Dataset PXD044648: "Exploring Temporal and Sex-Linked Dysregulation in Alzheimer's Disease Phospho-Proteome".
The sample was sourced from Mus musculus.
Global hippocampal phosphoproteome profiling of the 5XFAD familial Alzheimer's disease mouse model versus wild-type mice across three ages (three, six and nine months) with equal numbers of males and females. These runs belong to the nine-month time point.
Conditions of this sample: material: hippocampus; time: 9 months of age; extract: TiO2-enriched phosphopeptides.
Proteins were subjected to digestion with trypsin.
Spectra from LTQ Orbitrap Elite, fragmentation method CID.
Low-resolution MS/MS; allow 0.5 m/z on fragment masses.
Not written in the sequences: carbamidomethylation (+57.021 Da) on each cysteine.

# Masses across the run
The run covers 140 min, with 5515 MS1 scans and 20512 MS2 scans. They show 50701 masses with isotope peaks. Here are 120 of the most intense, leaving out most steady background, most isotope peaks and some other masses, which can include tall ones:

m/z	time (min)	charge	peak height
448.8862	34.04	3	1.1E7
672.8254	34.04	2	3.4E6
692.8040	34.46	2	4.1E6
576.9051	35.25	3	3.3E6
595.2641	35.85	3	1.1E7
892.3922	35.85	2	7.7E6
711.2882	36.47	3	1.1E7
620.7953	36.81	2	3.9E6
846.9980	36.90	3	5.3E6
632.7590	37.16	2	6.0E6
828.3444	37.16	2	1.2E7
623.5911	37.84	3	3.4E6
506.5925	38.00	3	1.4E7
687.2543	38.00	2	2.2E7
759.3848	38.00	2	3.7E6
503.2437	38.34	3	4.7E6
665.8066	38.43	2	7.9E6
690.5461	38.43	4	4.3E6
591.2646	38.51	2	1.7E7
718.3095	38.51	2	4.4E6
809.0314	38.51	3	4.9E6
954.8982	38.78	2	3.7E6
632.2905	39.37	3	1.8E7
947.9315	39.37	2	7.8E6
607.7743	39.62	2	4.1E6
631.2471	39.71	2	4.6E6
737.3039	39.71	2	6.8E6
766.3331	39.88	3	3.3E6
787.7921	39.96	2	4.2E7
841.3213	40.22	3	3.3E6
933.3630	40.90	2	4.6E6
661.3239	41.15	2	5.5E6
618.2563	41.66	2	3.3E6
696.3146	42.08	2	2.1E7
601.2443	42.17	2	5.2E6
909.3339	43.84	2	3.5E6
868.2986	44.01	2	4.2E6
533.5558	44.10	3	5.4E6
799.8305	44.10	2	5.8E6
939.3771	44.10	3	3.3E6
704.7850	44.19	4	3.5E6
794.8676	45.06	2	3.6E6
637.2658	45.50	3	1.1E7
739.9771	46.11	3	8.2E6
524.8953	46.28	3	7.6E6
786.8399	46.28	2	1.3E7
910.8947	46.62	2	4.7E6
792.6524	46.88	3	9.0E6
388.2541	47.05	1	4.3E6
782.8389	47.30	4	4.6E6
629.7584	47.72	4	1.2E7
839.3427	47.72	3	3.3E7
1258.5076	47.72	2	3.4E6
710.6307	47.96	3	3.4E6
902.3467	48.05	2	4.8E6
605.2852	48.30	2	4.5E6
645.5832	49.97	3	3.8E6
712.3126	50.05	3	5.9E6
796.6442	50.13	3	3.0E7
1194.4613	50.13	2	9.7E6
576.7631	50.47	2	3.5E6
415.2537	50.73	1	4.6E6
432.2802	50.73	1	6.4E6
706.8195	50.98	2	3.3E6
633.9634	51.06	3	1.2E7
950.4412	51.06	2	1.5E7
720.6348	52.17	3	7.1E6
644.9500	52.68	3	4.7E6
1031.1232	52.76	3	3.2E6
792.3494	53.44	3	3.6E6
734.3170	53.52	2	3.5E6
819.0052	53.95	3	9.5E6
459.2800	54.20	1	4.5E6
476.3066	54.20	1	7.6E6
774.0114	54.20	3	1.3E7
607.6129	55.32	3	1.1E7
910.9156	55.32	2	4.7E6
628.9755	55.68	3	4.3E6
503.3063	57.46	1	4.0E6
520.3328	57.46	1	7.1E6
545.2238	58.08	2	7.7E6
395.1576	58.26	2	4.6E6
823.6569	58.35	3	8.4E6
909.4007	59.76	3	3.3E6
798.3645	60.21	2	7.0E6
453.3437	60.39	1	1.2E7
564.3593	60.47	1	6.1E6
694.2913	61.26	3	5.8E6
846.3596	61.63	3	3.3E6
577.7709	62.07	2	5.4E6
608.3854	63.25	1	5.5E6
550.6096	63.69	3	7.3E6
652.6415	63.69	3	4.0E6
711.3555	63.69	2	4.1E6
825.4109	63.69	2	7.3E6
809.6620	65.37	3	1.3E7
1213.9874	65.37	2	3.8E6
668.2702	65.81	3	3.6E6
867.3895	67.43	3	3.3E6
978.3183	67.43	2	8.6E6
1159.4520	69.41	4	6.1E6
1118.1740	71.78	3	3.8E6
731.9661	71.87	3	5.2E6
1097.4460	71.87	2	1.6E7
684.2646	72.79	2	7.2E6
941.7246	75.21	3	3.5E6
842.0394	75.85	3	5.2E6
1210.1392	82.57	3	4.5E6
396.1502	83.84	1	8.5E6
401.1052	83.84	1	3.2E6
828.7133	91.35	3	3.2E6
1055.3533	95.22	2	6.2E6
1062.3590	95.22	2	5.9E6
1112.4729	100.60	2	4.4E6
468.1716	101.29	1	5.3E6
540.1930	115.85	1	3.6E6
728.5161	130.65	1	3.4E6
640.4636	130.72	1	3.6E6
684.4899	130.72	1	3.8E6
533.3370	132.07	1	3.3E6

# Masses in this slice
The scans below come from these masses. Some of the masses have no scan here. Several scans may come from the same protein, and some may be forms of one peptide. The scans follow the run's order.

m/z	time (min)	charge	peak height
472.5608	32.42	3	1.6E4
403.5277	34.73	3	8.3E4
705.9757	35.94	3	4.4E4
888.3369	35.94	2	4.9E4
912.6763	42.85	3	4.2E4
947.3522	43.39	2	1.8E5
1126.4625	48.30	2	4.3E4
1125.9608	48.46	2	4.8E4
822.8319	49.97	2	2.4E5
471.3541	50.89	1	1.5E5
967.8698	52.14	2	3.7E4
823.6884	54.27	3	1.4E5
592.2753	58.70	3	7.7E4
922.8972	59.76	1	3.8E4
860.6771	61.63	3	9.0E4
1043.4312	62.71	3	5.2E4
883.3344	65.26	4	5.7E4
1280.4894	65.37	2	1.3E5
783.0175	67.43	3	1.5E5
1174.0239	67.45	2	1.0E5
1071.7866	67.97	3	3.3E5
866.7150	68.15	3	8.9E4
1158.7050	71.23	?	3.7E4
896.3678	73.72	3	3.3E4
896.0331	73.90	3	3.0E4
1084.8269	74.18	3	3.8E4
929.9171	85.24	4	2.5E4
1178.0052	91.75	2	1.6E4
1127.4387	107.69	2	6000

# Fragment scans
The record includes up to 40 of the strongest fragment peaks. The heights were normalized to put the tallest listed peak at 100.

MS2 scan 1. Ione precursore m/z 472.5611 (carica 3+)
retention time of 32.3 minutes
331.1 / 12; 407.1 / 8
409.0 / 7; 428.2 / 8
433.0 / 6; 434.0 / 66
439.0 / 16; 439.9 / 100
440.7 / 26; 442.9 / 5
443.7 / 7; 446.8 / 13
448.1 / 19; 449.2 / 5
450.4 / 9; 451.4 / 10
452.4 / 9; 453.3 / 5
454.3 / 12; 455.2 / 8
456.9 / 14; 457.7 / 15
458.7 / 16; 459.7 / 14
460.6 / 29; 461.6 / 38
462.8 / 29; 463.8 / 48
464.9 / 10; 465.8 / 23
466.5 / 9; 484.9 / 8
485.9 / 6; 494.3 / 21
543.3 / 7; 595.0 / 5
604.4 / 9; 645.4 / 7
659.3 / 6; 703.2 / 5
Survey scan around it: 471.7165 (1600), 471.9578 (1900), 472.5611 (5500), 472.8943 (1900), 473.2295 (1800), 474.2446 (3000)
Candidate peptides:
- HAAPAPSAKSS[Phospho]PSK (confidence 0.75)
- HAAPAPSAKS[Phospho]SPSK (confidence 0.10)
The peaks do not settle the modification site.
Protein: Dihydropyrimidinase-related protein 1 (Crmp1, P97427)
Ion assignments (best match): y3 (331.1), parent-H3PO4 3+ (439.9), b5 (448.1), b5 isotope (449.2), y9 2+ (484.9), b11-H3PO4 2+ (494.3), y12 2+ (604.4), b8 (703.2)

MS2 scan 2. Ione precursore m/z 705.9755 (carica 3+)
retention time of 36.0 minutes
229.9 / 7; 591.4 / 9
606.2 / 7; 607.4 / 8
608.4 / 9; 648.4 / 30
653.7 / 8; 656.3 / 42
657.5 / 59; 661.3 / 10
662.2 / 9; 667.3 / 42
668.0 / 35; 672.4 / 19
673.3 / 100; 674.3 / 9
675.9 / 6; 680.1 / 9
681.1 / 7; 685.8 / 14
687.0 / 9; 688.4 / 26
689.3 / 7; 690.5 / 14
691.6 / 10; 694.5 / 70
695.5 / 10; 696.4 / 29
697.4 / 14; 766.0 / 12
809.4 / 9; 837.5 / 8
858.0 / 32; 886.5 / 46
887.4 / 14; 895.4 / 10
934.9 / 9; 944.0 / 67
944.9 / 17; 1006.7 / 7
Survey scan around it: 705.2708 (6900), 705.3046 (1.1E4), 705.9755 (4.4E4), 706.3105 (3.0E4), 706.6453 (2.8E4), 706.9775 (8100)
Candidate peptides:
- NDDGPSGQTSESLKKS[Phospho]EEK (confidence 0.30)
- NDDGPSGQTSES[Phospho]LKKSEEK (confidence 0.25)
- NDDGPSGQTS[Phospho]ESLKKSEEK (confidence 0.20)
- NDDGPSGQT[Phospho]SESLKKSEEK (confidence 0.10)
The peaks do not settle the modification site.
Protein: SAFB-like transcription modulator (Sltm, Q8CH25)
Ion assignments (best match): b2 (229.9), y16 3+ (591.4), b18 3+ (657.5), y12-H3PO4 2+ (688.4), y13 2+ (766.0), y14 2+ (809.4), y16-H3PO4 2+ (837.5), y15 2+ (858.0), y16 2+ (886.5), y17-H2O 2+ (934.9), y17 2+ (944.0)

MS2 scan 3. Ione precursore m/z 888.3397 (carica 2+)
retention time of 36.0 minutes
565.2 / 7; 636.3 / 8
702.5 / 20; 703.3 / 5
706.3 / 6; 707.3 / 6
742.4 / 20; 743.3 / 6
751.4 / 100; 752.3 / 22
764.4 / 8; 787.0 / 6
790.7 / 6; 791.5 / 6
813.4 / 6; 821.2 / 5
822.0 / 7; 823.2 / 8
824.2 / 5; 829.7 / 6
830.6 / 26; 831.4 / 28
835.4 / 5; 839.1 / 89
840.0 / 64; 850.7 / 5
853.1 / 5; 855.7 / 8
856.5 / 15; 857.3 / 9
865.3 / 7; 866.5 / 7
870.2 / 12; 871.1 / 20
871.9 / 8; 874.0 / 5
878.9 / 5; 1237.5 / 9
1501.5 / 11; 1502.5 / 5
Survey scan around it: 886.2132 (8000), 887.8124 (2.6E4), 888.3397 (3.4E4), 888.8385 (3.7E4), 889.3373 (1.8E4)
Candidate peptides:
- NCPS[Phospho]PM[Oxidation]QTGAATDDSK (confidence 0.90)
Protein: ELAV-like protein 4 (Elavl4, Q61701)
Ion assignments: y5 (565.2), y6 or b5 (636.3), y14-H3PO4 2+ (702.5), y7 (707.3), y14-H2O 2+ (742.4), y14 2+ (751.4), y8 (764.4), b7-H3PO4 (813.4), y15 2+ (831.4), parent-H3PO4 2+ (839.1), y9 (865.3), y12 (1237.5), y14 (1501.5), y14 isotope (1502.5)

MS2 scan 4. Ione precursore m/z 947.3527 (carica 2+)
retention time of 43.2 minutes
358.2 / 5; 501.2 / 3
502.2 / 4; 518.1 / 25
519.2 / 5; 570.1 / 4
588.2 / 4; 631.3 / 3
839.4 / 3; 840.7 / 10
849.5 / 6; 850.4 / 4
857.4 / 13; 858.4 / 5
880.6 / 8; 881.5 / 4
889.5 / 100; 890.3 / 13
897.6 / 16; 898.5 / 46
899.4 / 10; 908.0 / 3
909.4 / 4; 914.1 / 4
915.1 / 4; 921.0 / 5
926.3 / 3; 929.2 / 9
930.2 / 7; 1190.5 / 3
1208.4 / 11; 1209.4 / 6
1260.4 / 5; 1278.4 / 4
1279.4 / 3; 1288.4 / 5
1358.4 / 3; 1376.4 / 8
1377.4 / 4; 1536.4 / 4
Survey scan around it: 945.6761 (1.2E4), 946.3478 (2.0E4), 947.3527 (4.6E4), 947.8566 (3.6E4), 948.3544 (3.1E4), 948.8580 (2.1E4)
Candidate peptides:
- SETS[Phospho]SNPSS[Phospho]PEICPNK (confidence 0.20)
- SETSS[Phospho]NPSS[Phospho]PEICPNK (confidence 0.15)
- S[Phospho]ETSSNPSS[Phospho]PEICPNK (confidence 0.15)
- SETSSNPS[Phospho]S[Phospho]PEICPNK (confidence 0.15)
The peaks do not settle the modification site.
Protein: Rap1 GTPase-activating protein 2 (Rap1gap2, Q5SVL6), if the peptide is right
Ion assignments (best match): y3 (358.2), y4-NH3 (501.2), y4 (518.1), y4 isotope (519.2), b6-H3PO4 (588.2), y5 (631.3), y7 (857.4), y7 isotope (858.4), parent-H3PO4 2+ (898.5), y8-H3PO4 (926.3), y10-H2O (1190.5), y10 (1208.4), y10 isotope (1209.4), b12-H3PO4 (1278.4), b12-H3PO4 isotope (1279.4), b12-H2O (1358.4), b12 (1376.4), b12 isotope (1377.4), b13 (1536.4)

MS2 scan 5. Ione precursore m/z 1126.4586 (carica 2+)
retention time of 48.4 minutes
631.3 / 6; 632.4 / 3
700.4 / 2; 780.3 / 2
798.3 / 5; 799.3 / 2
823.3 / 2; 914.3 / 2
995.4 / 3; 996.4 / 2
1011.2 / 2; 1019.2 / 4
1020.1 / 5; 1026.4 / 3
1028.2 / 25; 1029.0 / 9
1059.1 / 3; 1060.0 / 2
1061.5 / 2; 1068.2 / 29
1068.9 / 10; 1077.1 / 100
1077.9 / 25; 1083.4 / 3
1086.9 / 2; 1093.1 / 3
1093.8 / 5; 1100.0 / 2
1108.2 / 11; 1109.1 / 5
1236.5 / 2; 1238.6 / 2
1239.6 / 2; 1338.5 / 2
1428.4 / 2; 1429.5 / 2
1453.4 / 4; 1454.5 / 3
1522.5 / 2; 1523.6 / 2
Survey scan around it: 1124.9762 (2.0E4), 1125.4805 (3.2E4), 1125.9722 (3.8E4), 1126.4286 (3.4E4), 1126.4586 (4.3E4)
Candidate peptides:
- KVAS[Phospho]VEEGDETLDS[Phospho]PGSQSR at M+1 (confidence 0.80)
Protein: 1-phosphatidylinositol 4,5-bisphosphate phosphodiesterase eta-2 (Plch2, A2AP18), if the peptide is right
Ion assignments: y6 (631.3), y6 isotope (632.4), y7-H3PO4 (700.4), y7-H2O (780.3), y7 (798.3), y7 isotope (799.3), b7 (823.3), b9 (995.4), b9 isotope (996.4), parent-H3PO4 2+ (1077.1), y11-H2O (1238.6), b12 (1338.5), y13 (1428.4), y13 isotope (1429.5), b13 (1453.4), b13 isotope (1454.5), b14-H3PO4 (1522.5), b14-H3PO4 isotope (1523.6)

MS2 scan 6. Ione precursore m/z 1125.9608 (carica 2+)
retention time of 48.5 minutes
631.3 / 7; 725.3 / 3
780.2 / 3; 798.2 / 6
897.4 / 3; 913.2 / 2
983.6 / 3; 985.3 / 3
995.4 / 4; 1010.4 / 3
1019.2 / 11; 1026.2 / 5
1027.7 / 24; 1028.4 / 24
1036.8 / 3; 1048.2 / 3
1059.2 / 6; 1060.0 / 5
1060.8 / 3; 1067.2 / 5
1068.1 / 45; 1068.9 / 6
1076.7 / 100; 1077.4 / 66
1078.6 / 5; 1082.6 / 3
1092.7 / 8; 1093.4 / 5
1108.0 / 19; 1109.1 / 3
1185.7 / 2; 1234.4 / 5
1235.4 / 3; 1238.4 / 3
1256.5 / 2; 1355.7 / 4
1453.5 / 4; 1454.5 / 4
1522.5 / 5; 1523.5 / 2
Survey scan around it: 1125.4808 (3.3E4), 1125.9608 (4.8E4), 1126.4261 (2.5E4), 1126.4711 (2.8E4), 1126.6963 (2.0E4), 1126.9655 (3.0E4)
Candidate peptides: unknown

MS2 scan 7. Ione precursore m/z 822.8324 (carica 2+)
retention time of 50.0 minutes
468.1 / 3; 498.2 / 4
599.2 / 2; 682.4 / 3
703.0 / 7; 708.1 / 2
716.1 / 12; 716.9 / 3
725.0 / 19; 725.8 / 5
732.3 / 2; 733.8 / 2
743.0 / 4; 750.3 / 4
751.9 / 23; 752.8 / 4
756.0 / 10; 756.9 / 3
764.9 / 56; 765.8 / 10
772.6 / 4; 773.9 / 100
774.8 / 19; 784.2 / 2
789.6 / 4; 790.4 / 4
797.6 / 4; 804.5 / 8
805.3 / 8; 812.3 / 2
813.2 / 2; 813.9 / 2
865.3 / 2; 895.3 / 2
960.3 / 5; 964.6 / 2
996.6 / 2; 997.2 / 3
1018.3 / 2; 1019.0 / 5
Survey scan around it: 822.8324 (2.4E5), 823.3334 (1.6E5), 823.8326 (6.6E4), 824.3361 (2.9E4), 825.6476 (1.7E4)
Candidate peptides:
- DRLITT[Phospho]DS[Phospho]DGTYK (confidence 0.65)
- DRLIT[Phospho]TDS[Phospho]DGTYK (confidence 0.25)
The peaks do not settle the modification site.
Protein: UPF0606 protein KIAA1549 (Kiaa1549, Q68FD9)
Ion assignments (best match): y4 (468.1), b4 (498.2), b5 (599.2), b6-H3PO4 (682.4), y6-H2O (732.3), y6 (750.3), parent-H3PO4 2+ (773.9), b7-H3PO4 (797.6), y7 (865.3), b7 (895.3), b8-H3PO4 (964.6)

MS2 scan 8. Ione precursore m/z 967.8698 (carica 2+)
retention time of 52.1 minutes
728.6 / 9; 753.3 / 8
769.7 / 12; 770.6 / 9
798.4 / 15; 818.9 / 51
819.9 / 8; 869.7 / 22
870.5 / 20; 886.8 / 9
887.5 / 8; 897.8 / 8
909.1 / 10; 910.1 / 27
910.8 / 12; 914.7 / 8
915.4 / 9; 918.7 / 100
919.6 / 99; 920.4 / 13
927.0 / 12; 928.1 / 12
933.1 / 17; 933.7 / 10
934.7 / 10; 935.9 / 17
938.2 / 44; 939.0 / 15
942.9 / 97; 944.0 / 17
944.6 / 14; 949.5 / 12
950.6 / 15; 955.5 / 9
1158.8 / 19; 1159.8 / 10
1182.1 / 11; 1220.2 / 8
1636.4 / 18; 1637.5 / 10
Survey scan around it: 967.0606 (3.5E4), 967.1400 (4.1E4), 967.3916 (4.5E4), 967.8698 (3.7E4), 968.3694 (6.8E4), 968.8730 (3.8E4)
Candidate peptides:
- NAIPS[Phospho]DSEADS[Phospho]DTEVPK (confidence 0.30)
- NAIPSDS[Phospho]EADS[Phospho]DTEVPK (confidence 0.20)
- NAIPS[Phospho]DSEADSDT[Phospho]EVPK (confidence 0.15)
- NAIPSDS[Phospho]EADSDT[Phospho]EVPK (confidence 0.10)
The peaks do not settle the modification site.
Protein: RNA polymerase-associated protein LEO1 (Leo1, Q5XJE5), if the peptide is right
Ion assignments (best match): y14 2+ (818.9), parent-H3PO4 2+ (918.7), y14 (1636.4), y14 isotope (1637.5)

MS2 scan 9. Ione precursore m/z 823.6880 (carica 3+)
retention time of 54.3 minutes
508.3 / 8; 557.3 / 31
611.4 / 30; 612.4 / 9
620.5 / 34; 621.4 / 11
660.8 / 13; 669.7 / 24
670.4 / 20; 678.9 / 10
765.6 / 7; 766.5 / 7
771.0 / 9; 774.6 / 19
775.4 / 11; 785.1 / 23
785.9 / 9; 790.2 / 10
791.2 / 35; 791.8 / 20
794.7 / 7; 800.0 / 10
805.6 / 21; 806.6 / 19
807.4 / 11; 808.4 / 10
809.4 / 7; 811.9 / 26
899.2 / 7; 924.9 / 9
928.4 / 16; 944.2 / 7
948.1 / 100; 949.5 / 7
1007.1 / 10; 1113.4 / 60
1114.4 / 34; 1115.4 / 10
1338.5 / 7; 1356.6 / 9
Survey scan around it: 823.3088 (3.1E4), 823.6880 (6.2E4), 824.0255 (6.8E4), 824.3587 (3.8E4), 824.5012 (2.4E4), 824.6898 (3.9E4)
Candidate peptides:
- ETRTSSES[Phospho]IVSVPASSTSGS[Phospho]PSR (confidence 0.20)
- ETRTS[Phospho]SESIVSVPASSTSGS[Phospho]PSR (confidence 0.15)
- ETRTSS[Phospho]ESIVSVPASSTSGS[Phospho]PSR (confidence 0.15)
- ETRT[Phospho]SSESIVSVPASSTSGS[Phospho]PSR (confidence 0.05)
The peaks do not settle the modification site.
Protein: Isoform 4 of Actin-binding LIM protein 2 (Ablim2, Q8BL65-4) (or a close relative), if the peptide is right
Ion assignments (best match): y11 2+ (557.3), b11-H2O 2+ (620.5), y6 (670.4), b12 2+ (678.9), parent-H3PO4 3+ (791.2), y18-H3PO4 2+ (899.2), y9-NH3 (928.4), b18 2+ (944.2), y18 2+ (948.1), b20-H3PO4 2+ (1007.1), y11 (1113.4), y11 isotope (1114.4), b12-H2O (1338.5), b12 (1356.6)

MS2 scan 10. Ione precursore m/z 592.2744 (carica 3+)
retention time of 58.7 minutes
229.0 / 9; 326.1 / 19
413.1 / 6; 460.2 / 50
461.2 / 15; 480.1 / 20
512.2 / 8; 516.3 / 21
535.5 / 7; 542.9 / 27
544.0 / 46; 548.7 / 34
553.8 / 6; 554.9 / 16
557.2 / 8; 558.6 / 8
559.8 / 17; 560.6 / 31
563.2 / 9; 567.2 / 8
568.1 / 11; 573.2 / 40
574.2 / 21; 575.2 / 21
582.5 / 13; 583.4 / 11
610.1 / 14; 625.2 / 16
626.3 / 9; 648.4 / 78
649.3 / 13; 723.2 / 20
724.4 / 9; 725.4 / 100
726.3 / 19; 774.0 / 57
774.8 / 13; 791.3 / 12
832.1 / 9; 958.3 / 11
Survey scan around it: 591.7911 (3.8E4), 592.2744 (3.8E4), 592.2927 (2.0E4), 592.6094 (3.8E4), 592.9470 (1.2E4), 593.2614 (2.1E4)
Candidate peptides:
- RGSQES[Phospho]ELRGDPGPPL (confidence 0.65)
- RGS[Phospho]QESELRGDPGPPL (confidence 0.20)
The peaks do not settle the modification site.
Protein: calcium/calmodulin-dependent protein kinase (Camk1d, Q3UH04)
Ion assignments (best match): y2 (229.0), y3 (326.1), y5 (480.1), b14 3+ or b15-H3PO4 3+ (516.3), b15 3+ (548.7), parent-H3PO4 3+ (559.8), y11-H3PO4 2+ (560.6), b11 2+ (648.4), b13 2+ or b6 (725.4), b14 2+ (774.0)

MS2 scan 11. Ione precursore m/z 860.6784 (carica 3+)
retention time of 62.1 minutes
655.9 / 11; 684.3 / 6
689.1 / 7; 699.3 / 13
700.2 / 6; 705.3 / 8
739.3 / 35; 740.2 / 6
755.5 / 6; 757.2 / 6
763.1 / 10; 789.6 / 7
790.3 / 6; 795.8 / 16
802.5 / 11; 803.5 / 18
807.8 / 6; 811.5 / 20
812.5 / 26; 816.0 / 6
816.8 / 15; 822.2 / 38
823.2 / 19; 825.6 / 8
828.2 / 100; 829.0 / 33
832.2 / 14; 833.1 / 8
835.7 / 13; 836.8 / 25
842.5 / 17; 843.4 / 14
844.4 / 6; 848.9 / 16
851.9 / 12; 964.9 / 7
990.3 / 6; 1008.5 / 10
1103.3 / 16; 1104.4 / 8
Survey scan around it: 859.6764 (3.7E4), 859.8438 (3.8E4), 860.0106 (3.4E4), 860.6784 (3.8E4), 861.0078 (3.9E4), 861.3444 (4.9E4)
Candidate peptides:
- QSYGESPQLLS[Phospho]PT[Phospho]PTEGDQDDR (confidence 0.65)
- QSYGESPQLLS[Phospho]PTPT[Phospho]EGDQDDR (confidence 0.15)
The peaks do not settle the modification site.
Protein: Isoform 4 of Actin-binding LIM protein 2 (Ablim2, Q8BL65-4) (or a close relative)
Ion assignments (best match): y11 2+ (655.9), b12 2+ (684.3), y6 (705.3), y12 2+ (739.3), y13 2+ (795.8), y14-H3PO4 2+ (803.5), parent-H3PO4 3+ (828.2), y16 2+ (964.9), b9 (990.3), y17 2+ (1008.5)

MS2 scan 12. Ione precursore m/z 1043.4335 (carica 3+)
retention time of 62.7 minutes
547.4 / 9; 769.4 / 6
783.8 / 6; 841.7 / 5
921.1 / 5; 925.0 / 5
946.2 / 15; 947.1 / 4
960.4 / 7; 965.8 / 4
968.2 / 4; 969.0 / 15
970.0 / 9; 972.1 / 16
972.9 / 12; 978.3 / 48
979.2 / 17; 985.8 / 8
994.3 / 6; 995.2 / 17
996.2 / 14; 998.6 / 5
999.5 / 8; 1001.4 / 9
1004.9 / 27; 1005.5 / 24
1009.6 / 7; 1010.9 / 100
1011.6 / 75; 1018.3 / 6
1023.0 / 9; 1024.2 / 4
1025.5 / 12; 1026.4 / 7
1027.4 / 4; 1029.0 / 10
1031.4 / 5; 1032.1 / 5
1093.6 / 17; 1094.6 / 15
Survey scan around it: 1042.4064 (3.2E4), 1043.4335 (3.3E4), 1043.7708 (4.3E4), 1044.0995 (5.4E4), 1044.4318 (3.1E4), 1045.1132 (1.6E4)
Candidate peptides:
- T[Phospho]PEEHGLYDGS[Phospho]TDEESGAPVQAAETLHK (confidence 0.20)
- T[Phospho]PEEHGLYDGSTDEES[Phospho]GAPVQAAETLHK (confidence 0.10)
- TPEEHGLYDGS[Phospho]TDEES[Phospho]GAPVQAAETLHK (confidence 0.10)
- T[Phospho]PEEHGLYDGST[Phospho]DEESGAPVQAAETLHK (confidence 0.05)
The peaks do not settle the modification site.
Protein: DNA repair protein XRCC4 (Xrcc4, Q924T3), if the peptide is right
Ion assignments (best match): y10 2+ (547.4), y7 (769.4), y15 2+ (783.8), y16 2+ (841.7), y19-H2O 2+ or b27 3+ (995.2), parent-H3PO4 3+ (1010.9), y10 (1093.6), y10 isotope (1094.6)

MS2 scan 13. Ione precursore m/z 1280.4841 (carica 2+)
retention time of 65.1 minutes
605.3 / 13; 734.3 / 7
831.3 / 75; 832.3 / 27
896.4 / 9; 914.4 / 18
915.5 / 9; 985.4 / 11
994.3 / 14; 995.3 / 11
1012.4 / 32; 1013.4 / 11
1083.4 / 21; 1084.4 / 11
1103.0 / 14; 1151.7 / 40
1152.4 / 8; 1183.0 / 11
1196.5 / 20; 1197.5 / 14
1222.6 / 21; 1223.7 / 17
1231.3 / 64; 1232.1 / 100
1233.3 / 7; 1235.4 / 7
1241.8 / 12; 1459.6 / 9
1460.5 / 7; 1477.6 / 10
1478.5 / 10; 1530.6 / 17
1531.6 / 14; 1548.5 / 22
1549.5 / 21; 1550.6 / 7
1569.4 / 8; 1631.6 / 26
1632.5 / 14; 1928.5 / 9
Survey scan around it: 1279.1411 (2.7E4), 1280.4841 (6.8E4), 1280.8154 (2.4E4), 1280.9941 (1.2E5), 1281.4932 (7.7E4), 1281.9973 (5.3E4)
Candidate peptides:
- GSNPFEDEDDEELAT[Phospho]PEAEEEK (confidence 0.90)
Protein: Exocyst complex component 8 (Exoc8, Q6PGF7)
Ion assignments: y5 (605.3), y6 (734.3), y7 (831.3), y7 isotope (832.3), y8-H3PO4 (914.4), y8-H3PO4 isotope (915.5), y9-H3PO4 (985.4), y8-H2O (994.3), y8 (1012.4), y8 isotope (1013.4), y9 (1083.4), y9 isotope (1084.4), y19 2+ (1151.7), y10 (1196.5), y10 isotope (1197.5), parent-H3PO4 2+ (1231.3), b11 (1235.4), b13-H2O (1459.6), b13 (1477.6), b13 isotope (1478.5), b14-H2O (1530.6), b14 (1548.5), b14 isotope (1549.5), y13 (1569.4), b15-H3PO4 (1631.6), b15-H3PO4 isotope (1632.5)

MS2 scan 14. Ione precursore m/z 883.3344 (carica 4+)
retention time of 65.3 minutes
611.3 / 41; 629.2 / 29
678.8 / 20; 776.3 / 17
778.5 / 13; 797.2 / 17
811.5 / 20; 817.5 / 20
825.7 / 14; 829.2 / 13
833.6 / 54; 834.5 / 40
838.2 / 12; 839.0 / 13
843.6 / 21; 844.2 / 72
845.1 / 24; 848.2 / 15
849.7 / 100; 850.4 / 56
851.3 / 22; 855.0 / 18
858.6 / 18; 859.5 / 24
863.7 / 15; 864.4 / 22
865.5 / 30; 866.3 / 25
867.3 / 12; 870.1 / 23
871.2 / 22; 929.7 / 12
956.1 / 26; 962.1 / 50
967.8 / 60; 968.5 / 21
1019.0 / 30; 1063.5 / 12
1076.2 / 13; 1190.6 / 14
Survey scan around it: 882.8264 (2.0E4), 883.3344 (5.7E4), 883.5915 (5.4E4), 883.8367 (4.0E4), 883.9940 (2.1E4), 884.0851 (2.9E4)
Candidate peptides:
- GASAATGIPLES[Phospho]DEDSNDNDN[Deamidated]DLENENCMHTN (confidence 0.15)
- GASAATGIPLES[Phospho]DEDSNDN[Deamidated]DNDLENENCMHTN (confidence 0.10)
- GASAATGIPLES[Phospho]DEDSNDNDNDLENENCMHTN at M+1 (confidence 0.10)
- GASAATGIPLES[Phospho]DEDSN[Deamidated]DNDNDLENENCMHTN (confidence 0.05)
Deamidation and a 13C precursor both add about 1 Da.
Protein: Ubiquitin carboxyl-terminal hydrolase 15 (Usp15, Q8R5H1), if the peptide is right
Ion assignments (best match): b8-H2O (611.3), b8 (629.2), y6 (776.3), b17 2+ (848.2), b11 (968.5), y17 2+ (1019.0)

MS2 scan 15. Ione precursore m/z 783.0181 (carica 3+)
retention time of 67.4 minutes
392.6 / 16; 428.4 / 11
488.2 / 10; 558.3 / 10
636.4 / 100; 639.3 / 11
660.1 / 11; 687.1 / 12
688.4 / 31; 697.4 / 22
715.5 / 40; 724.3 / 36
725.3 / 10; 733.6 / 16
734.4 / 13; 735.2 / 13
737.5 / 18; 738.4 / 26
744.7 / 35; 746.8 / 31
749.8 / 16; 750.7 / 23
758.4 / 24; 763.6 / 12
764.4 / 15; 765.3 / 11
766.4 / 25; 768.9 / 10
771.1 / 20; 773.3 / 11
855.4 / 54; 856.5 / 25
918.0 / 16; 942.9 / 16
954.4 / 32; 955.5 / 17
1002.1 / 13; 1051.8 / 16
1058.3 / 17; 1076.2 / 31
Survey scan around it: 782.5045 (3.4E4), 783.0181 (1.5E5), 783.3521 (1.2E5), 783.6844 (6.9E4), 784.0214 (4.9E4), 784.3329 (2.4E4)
Candidate peptides:
- GDVM[Oxidation]S[Phospho]TACGTPGYVAPEVLAQK (confidence 0.65)
- GDVM[Oxidation]ST[Phospho]ACGTPGYVAPEVLAQK (confidence 0.20)
The peaks do not settle the modification site.
Protein: calcium/calmodulin-dependent protein kinase (Camk1d, Q3UH04)
Ion assignments (best match): y7 2+ (392.6), b9 2+ or b5-H3PO4 (488.2), y5 (558.3), y12 2+ (636.4), b7-H3PO4 (660.1), b6 (687.1), b13-H2O 2+ (688.4), b13 2+ (697.4), y14 2+ (715.5), b14 2+ (746.8), b15-H2O 2+ (773.3), y8 (855.4), y8 isotope (856.5), b8 (918.0), y9 (954.4), y9 isotope (955.5), b21-H3PO4 2+ (1051.8), b10-H2O (1058.3), b10 (1076.2)

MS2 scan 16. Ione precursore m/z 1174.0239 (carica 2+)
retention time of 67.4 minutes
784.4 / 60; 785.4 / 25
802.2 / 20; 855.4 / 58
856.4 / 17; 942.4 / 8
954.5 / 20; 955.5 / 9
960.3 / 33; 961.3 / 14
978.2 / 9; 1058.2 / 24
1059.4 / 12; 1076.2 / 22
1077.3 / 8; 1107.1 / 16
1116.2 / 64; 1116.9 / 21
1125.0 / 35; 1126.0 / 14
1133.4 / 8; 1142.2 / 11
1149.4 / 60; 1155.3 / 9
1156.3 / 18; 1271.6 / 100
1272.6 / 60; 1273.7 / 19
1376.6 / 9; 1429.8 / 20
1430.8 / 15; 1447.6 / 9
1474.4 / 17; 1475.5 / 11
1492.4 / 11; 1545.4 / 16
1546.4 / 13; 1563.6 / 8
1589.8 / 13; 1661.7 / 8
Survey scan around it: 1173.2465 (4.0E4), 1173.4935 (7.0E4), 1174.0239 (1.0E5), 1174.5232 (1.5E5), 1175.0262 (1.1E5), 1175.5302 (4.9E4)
Candidate peptides:
- GDVM[Oxidation]S[Phospho]TACGTPGYVAPEVLAQK (confidence 0.65)
- GDVM[Oxidation]ST[Phospho]ACGTPGYVAPEVLAQK (confidence 0.20)
The peaks do not settle the modification site.
Protein: calcium/calmodulin-dependent protein kinase (Camk1d, Q3UH04)
Ion assignments (best match): y7 (784.4), y7 isotope (785.4), y8 (855.4), y8 isotope (856.4), y9 (954.5), y9 isotope (955.5), b10-H3PO4 (978.2), b10-H2O (1058.2), b10-H2O isotope (1059.4), b10 (1076.2), b10 isotope (1077.3), parent-H3PO4 2+ (1125.0), b11-H2O (1155.3), y12 (1271.6), y12 isotope (1272.6), y14 (1429.8), y14 isotope (1430.8), b14-H2O (1474.4), b14-H2O isotope (1475.5), b14 (1492.4), b15-H2O (1545.4), b15-H2O isotope (1546.4), b15 (1563.6), y15 (1589.8)

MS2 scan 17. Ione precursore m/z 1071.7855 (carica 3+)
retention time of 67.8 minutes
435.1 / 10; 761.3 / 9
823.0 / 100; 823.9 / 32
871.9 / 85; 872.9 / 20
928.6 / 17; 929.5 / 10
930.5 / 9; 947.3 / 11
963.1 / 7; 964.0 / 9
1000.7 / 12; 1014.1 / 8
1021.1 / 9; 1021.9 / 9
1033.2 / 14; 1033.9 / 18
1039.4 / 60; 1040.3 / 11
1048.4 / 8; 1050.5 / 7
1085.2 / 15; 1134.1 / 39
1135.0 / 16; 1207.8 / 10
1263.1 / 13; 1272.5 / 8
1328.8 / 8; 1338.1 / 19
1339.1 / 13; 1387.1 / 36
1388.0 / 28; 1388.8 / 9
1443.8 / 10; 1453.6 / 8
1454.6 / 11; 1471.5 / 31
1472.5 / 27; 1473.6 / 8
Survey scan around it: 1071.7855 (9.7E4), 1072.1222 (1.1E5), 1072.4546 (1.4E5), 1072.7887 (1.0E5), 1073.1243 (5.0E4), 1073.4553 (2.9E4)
Candidate peptides:
- VDIITEEM[Oxidation]PENALPS[Phospho]DEDDKDPNDPYR (confidence 0.95)
Protein: AP-3 complex subunit delta-1 (Ap3d1, O54774)
Ion assignments: y3 (435.1), y6 (761.3), y14-H3PO4 2+ or y13 2+ (823.0), y14 2+ (871.9), y15 2+ (928.6), b8 (947.3), y24 3+ (963.1), y16 2+ (964.0), y25 3+ (1000.7), y17 2+ (1021.1), parent-H3PO4 3+ (1039.4), b18 2+ (1048.4), y19-H3PO4 2+ or y18 2+ (1085.2), y19 2+ (1134.1), y20 2+ (1207.8), y21-H2O 2+ (1263.1), y21 2+ (1272.5), y23-H3PO4 2+ (1338.1), y23 2+ (1387.1), y24 2+ (1443.8), b13-H2O (1453.6), b13 or b26-H3PO4 2+ (1471.5)

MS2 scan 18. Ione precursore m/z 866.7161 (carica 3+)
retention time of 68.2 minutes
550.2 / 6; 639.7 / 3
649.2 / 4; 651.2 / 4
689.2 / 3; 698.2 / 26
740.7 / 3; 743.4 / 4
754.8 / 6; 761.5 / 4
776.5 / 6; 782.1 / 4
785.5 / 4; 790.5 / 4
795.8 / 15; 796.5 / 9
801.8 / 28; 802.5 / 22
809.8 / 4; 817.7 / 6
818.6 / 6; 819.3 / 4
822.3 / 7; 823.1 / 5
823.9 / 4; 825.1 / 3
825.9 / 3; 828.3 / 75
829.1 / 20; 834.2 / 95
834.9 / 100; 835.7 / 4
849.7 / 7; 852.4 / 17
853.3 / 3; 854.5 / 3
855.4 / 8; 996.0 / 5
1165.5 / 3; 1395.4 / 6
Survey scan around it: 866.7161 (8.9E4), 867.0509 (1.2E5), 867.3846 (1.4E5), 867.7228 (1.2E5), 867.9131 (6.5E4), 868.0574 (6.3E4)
Candidate peptides:
- S[Phospho]SS[Phospho]SVHLMEPQTTVVHNATDGIK (confidence 0.10)
- S[Phospho]S[Phospho]SSVHLMEPQTTVVHNATDGIK (confidence 0.10)
- S[Phospho]SSS[Phospho]VHLMEPQTTVVHNATDGIK (confidence 0.10)
- SS[Phospho]S[Phospho]SVHLMEPQTTVVHNATDGIK (confidence 0.05)
The peaks do not settle the modification site.
Protein: Calcium/calmodulin-dependent protein kinase II gamma (Camk2g, A0A286YCB8), if the peptide is right
Ion assignments (best match): y15-H2O 2+ (796.5), parent-H3PO4 3+ (834.2), y8 (855.4), y18 2+ (996.0)

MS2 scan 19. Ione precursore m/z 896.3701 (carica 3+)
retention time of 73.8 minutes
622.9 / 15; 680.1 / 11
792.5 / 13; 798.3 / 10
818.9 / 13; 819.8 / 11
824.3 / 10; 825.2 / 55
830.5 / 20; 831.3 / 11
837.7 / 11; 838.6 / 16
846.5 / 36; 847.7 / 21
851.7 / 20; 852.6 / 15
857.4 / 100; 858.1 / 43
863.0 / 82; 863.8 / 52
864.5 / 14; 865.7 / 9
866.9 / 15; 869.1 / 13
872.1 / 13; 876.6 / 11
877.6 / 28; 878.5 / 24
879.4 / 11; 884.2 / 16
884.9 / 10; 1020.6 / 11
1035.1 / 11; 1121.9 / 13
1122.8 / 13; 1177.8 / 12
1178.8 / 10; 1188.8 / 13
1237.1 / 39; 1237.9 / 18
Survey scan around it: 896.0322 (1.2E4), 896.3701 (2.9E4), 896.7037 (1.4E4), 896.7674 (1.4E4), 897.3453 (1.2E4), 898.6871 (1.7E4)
Candidate peptides:
- NVTESSSFS[Phospho]GGDNPHVLYS[Phospho]PEFR at M+1 (confidence 0.15)
- NVTES[Phospho]SSFSGGDNPHVLYS[Phospho]PEFR at M+1 (confidence 0.10)
- NVTESSS[Phospho]FSGGDNPHVLYS[Phospho]PEFR at M+1 (confidence 0.10)
- NVTESS[Phospho]SFSGGDNPHVLYS[Phospho]PEFR at M+1 (confidence 0.10)
The peaks do not settle the modification site.
Protein: Myelin-associated glycoprotein (Mag, P20917), if the peptide is right
Ion assignments (best match): y21 3+ (825.2), y22 3+ (858.1), parent-H3PO4 3+ (863.0), y15-H3PO4 2+ (869.1), y17 2+ (1035.1), y19 2+ (1121.9), y21 2+ (1237.1)

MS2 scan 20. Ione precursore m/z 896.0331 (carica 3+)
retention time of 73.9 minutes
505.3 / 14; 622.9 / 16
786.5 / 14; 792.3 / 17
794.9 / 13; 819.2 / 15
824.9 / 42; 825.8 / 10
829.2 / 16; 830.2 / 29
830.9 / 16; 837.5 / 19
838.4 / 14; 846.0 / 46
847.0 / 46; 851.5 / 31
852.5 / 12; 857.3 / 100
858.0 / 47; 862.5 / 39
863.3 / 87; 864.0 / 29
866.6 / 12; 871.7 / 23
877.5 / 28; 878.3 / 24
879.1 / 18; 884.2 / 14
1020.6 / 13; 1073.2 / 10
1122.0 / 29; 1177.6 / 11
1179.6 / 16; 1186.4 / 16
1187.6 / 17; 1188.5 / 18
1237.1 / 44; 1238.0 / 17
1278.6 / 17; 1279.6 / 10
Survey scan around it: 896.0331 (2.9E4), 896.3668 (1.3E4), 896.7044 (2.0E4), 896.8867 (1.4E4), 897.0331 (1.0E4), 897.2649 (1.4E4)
Candidate peptides:
- NVTESS[Phospho]SFSGGDNPHVLYS[Phospho]PEFR (confidence 0.30)
- NVTES[Phospho]SSFSGGDNPHVLYS[Phospho]PEFR (confidence 0.25)
- NVTESSS[Phospho]FSGGDNPHVLYS[Phospho]PEFR (confidence 0.20)
- NVTESSSFS[Phospho]GGDNPHVLYS[Phospho]PEFR (confidence 0.10)
The peaks do not settle the modification site.
Protein: Myelin-associated glycoprotein (Mag, P20917)
Ion assignments (best match): y22 3+ (858.0), parent-H3PO4 3+ (863.3), y19-H3PO4 2+ (1073.2), y19 2+ (1122.0), y20 2+ (1186.4), y21 2+ (1237.1)

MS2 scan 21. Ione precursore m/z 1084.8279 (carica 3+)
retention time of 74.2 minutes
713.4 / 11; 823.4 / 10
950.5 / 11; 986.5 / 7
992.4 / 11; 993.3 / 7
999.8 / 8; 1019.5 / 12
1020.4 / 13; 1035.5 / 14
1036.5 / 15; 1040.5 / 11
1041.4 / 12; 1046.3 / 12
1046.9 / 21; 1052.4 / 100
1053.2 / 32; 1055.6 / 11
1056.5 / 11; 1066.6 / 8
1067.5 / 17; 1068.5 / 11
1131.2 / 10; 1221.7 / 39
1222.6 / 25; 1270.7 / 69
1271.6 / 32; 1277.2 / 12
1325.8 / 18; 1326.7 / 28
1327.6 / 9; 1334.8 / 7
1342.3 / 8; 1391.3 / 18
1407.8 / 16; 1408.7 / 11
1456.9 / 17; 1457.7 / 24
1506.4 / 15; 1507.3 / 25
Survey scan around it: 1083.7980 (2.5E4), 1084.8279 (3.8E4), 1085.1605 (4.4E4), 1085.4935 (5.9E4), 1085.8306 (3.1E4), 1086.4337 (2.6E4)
Candidate peptides:
- LQVMIQPSEDIVRPENGPEQPQAGS[Phospho]SAS[Phospho]K (confidence 0.30)
- LQVMIQPSEDIVRPENGPEQPQAGS[Phospho]S[Phospho]ASK (confidence 0.30)
- LQVMIQPSEDIVRPENGPEQPQAGSS[Phospho]AS[Phospho]K (confidence 0.30)
The peaks do not settle the modification site.
Protein: Sodium- and chloride-dependent GABA transporter 1 (Slc6a1, P31648)
Ion assignments (best match): b6 (713.4), y17 2+ (950.5), y9 (992.4), y9 isotope (993.3), y18 2+ (999.8), parent-H3PO4 3+ (1052.4), y19 2+ (1056.5), b19 2+ (1067.5), b20 2+ (1131.2), y23-H3PO4 2+ or y22 2+ (1221.7), y23 2+ (1270.7), y24-H2O 2+ or a12 (1325.8), y24 2+ (1334.8), b25-H3PO4 2+ or y25-H3PO4 2+ (1342.3), y25 2+ or b25 2+ (1391.3), y26-H3PO4 2+ (1407.8), y26 2+ (1456.9), y27 2+ (1506.4)

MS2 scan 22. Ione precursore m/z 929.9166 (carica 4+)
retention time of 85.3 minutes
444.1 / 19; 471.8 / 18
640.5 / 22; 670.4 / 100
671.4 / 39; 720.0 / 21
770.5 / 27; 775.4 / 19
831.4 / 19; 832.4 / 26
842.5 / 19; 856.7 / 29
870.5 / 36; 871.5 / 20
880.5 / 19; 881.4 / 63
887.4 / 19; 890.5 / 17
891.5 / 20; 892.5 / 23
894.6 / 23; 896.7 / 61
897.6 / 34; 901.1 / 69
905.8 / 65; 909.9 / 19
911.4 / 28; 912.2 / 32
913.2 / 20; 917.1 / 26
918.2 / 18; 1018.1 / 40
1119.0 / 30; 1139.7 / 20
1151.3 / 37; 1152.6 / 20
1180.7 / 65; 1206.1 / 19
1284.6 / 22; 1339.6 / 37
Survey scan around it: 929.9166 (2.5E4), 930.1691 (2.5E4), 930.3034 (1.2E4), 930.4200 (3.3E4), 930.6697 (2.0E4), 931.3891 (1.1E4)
Candidate peptides:
- VGLVEDS[Phospho]PSTAGDGDDSPVVSLTVPSTS[Phospho]PPSSSGLSR (confidence 0.30)
- VGLVEDSPSTAGDGDDS[Phospho]PVVSLTVPSTS[Phospho]PPSSSGLSR (confidence 0.10)
- VGLVEDSPS[Phospho]TAGDGDDSPVVSLTVPSTS[Phospho]PPSSSGLSR (confidence 0.05)
The peaks do not settle the modification site.
Protein: Phosphofurin acidic cluster sorting protein 1 (Pacs1, Q8K212), if the peptide is right
Ion assignments (best match): y13 2+ (670.4), y14 2+ (720.0), y15 2+ (770.5), y17 2+ or y9-NH3 (870.5), b18-H2O 2+ (881.4), y9 (887.4), b18 2+ (890.5), parent-H3PO4 4+ (905.8), y20 2+ (1018.1), y22 2+ (1119.0), b24-H2O 2+ (1180.7), y13 (1339.6)

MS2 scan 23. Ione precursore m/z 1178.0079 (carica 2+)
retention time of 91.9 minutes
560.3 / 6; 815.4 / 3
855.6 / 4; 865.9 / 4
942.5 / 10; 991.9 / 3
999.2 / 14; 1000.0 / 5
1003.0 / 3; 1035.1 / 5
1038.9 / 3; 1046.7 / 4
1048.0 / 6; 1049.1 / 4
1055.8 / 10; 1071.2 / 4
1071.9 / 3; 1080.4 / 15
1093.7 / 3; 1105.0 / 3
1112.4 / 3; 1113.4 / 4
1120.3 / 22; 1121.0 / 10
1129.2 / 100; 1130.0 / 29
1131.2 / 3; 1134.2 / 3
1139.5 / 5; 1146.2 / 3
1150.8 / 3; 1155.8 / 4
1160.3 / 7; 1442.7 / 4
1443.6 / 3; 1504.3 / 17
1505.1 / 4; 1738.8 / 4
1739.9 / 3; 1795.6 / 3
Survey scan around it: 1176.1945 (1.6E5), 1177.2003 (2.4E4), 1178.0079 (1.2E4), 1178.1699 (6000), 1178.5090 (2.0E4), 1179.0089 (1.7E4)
Candidate peptides:
- FIIGSVS[Phospho]EDNS[Phospho]EDEISNLVK (confidence 0.55)
- FIIGS[Phospho]VSEDNS[Phospho]EDEISNLVK (confidence 0.30)
The peaks do not settle the modification site.
Protein: Acetyl-CoA carboxylase 1 (Acaca, Q5SWU9)
Ion assignments (best match): y5 (560.3), b8-H3PO4 (815.4), y17-H3PO4 2+ (942.5), y18-H3PO4 2+ (999.2), y9 (1046.7), y18 2+ (1048.0), y19-H3PO4 2+ (1055.8), parent-H3PO4 2+ (1129.2), y12 (1442.7), y12 isotope (1443.6), y14 (1738.8), b15 (1795.6)

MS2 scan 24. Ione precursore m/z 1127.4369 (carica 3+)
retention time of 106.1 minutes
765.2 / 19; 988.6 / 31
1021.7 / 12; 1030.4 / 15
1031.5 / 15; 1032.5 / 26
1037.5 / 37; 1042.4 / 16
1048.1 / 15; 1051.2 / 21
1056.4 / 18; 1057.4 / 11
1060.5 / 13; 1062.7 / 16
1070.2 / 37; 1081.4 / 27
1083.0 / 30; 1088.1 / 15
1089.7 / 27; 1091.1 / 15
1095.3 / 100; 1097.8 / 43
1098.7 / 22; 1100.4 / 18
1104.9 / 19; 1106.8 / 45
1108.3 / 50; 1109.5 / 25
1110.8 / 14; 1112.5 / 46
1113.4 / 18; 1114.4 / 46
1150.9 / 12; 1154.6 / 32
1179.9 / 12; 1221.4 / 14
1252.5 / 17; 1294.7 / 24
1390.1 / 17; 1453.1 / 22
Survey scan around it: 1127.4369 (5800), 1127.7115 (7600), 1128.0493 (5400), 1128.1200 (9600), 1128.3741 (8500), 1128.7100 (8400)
Candidate peptides: no reliable match

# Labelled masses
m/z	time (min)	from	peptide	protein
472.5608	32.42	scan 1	HAAPAPSAKSS[Phospho]PSK (site uncertain)	Crmp1
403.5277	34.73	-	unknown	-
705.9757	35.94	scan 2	NDDGPSGQTSESLKKS[Phospho]EEK (site uncertain)	Sltm
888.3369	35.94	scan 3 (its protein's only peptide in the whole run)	NCPS[Phospho]PM[Oxidation]QTGAATDDSK	Elavl4 (rests on one peptide)
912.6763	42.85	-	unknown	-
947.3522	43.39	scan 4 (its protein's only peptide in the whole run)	SETS[Phospho]SNPSS[Phospho]PEICPNK (only a guess)	Rap1gap2, if the peptide is right (rests on one peptide)
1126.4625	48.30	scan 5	KVAS[Phospho]VEEGDETLDS[Phospho]PGSQSR at M+1 (uncertain)	Plch2, if the peptide is right
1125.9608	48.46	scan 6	unknown	-
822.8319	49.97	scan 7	DRLITT[Phospho]DS[Phospho]DGTYK (site uncertain)	Kiaa1549
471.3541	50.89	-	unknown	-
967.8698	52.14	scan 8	NAIPS[Phospho]DSEADS[Phospho]DTEVPK (only a guess)	Leo1, if the peptide is right
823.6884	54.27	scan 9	ETRTSSES[Phospho]IVSVPASSTSGS[Phospho]PSR (only a guess)	Ablim2 (or a close relative), if the peptide is right
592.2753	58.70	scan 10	RGSQES[Phospho]ELRGDPGPPL (site uncertain)	Camk1d
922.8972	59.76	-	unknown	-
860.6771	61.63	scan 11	QSYGESPQLLS[Phospho]PT[Phospho]PTEGDQDDR (site uncertain)	Ablim2 (or a close relative)
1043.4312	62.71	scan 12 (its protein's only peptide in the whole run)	T[Phospho]PEEHGLYDGS[Phospho]TDEESGAPVQAAETLHK (only a guess)	Xrcc4, if the peptide is right (rests on one peptide)
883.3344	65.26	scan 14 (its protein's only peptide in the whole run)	GASAATGIPLES[Phospho]DEDSNDNDN[Deamidated]DLENENCMHTN (only a guess)	Usp15, if the peptide is right (rests on one peptide)
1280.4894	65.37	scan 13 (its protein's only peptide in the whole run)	GSNPFEDEDDEELAT[Phospho]PEAEEEK	Exoc8 (rests on one peptide)
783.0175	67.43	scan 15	GDVM[Oxidation]S[Phospho]TACGTPGYVAPEVLAQK (site uncertain)	Camk1d
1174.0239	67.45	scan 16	GDVM[Oxidation]S[Phospho]TACGTPGYVAPEVLAQK (site uncertain)	Camk1d
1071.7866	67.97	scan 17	VDIITEEM[Oxidation]PENALPS[Phospho]DEDDKDPNDPYR	Ap3d1
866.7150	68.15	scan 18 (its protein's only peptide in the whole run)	S[Phospho]SS[Phospho]SVHLMEPQTTVVHNATDGIK (only a guess)	Camk2g, if the peptide is right (rests on one peptide)
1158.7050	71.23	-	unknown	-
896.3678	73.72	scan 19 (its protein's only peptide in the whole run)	NVTESSSFS[Phospho]GGDNPHVLYS[Phospho]PEFR at M+1 (only a guess)	Mag, if the peptide is right (rests on one peptide)
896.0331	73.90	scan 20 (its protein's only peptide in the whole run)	NVTESS[Phospho]SFSGGDNPHVLYS[Phospho]PEFR (site uncertain)	Mag (rests on one peptide)
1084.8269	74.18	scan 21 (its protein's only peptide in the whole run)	LQVMIQPSEDIVRPENGPEQPQAGS[Phospho]SAS[Phospho]K (site uncertain)	Slc6a1 (rests on one peptide)
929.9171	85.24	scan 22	VGLVEDS[Phospho]PSTAGDGDDSPVVSLTVPSTS[Phospho]PPSSSGLSR (only a guess)	Pacs1, if the peptide is right
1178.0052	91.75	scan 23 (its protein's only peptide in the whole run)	FIIGSVS[Phospho]EDNS[Phospho]EDEISNLVK (site uncertain)	Acaca (rests on one peptide)
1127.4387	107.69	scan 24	unknown	-

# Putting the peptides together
- Scans 10, 15 and 16: 2 peptides of calcium/calmodulin-dependent protein kinase (Camk1d, Q3UH04). These scans cover residues 175-196 and 347-362 of its 362 residues.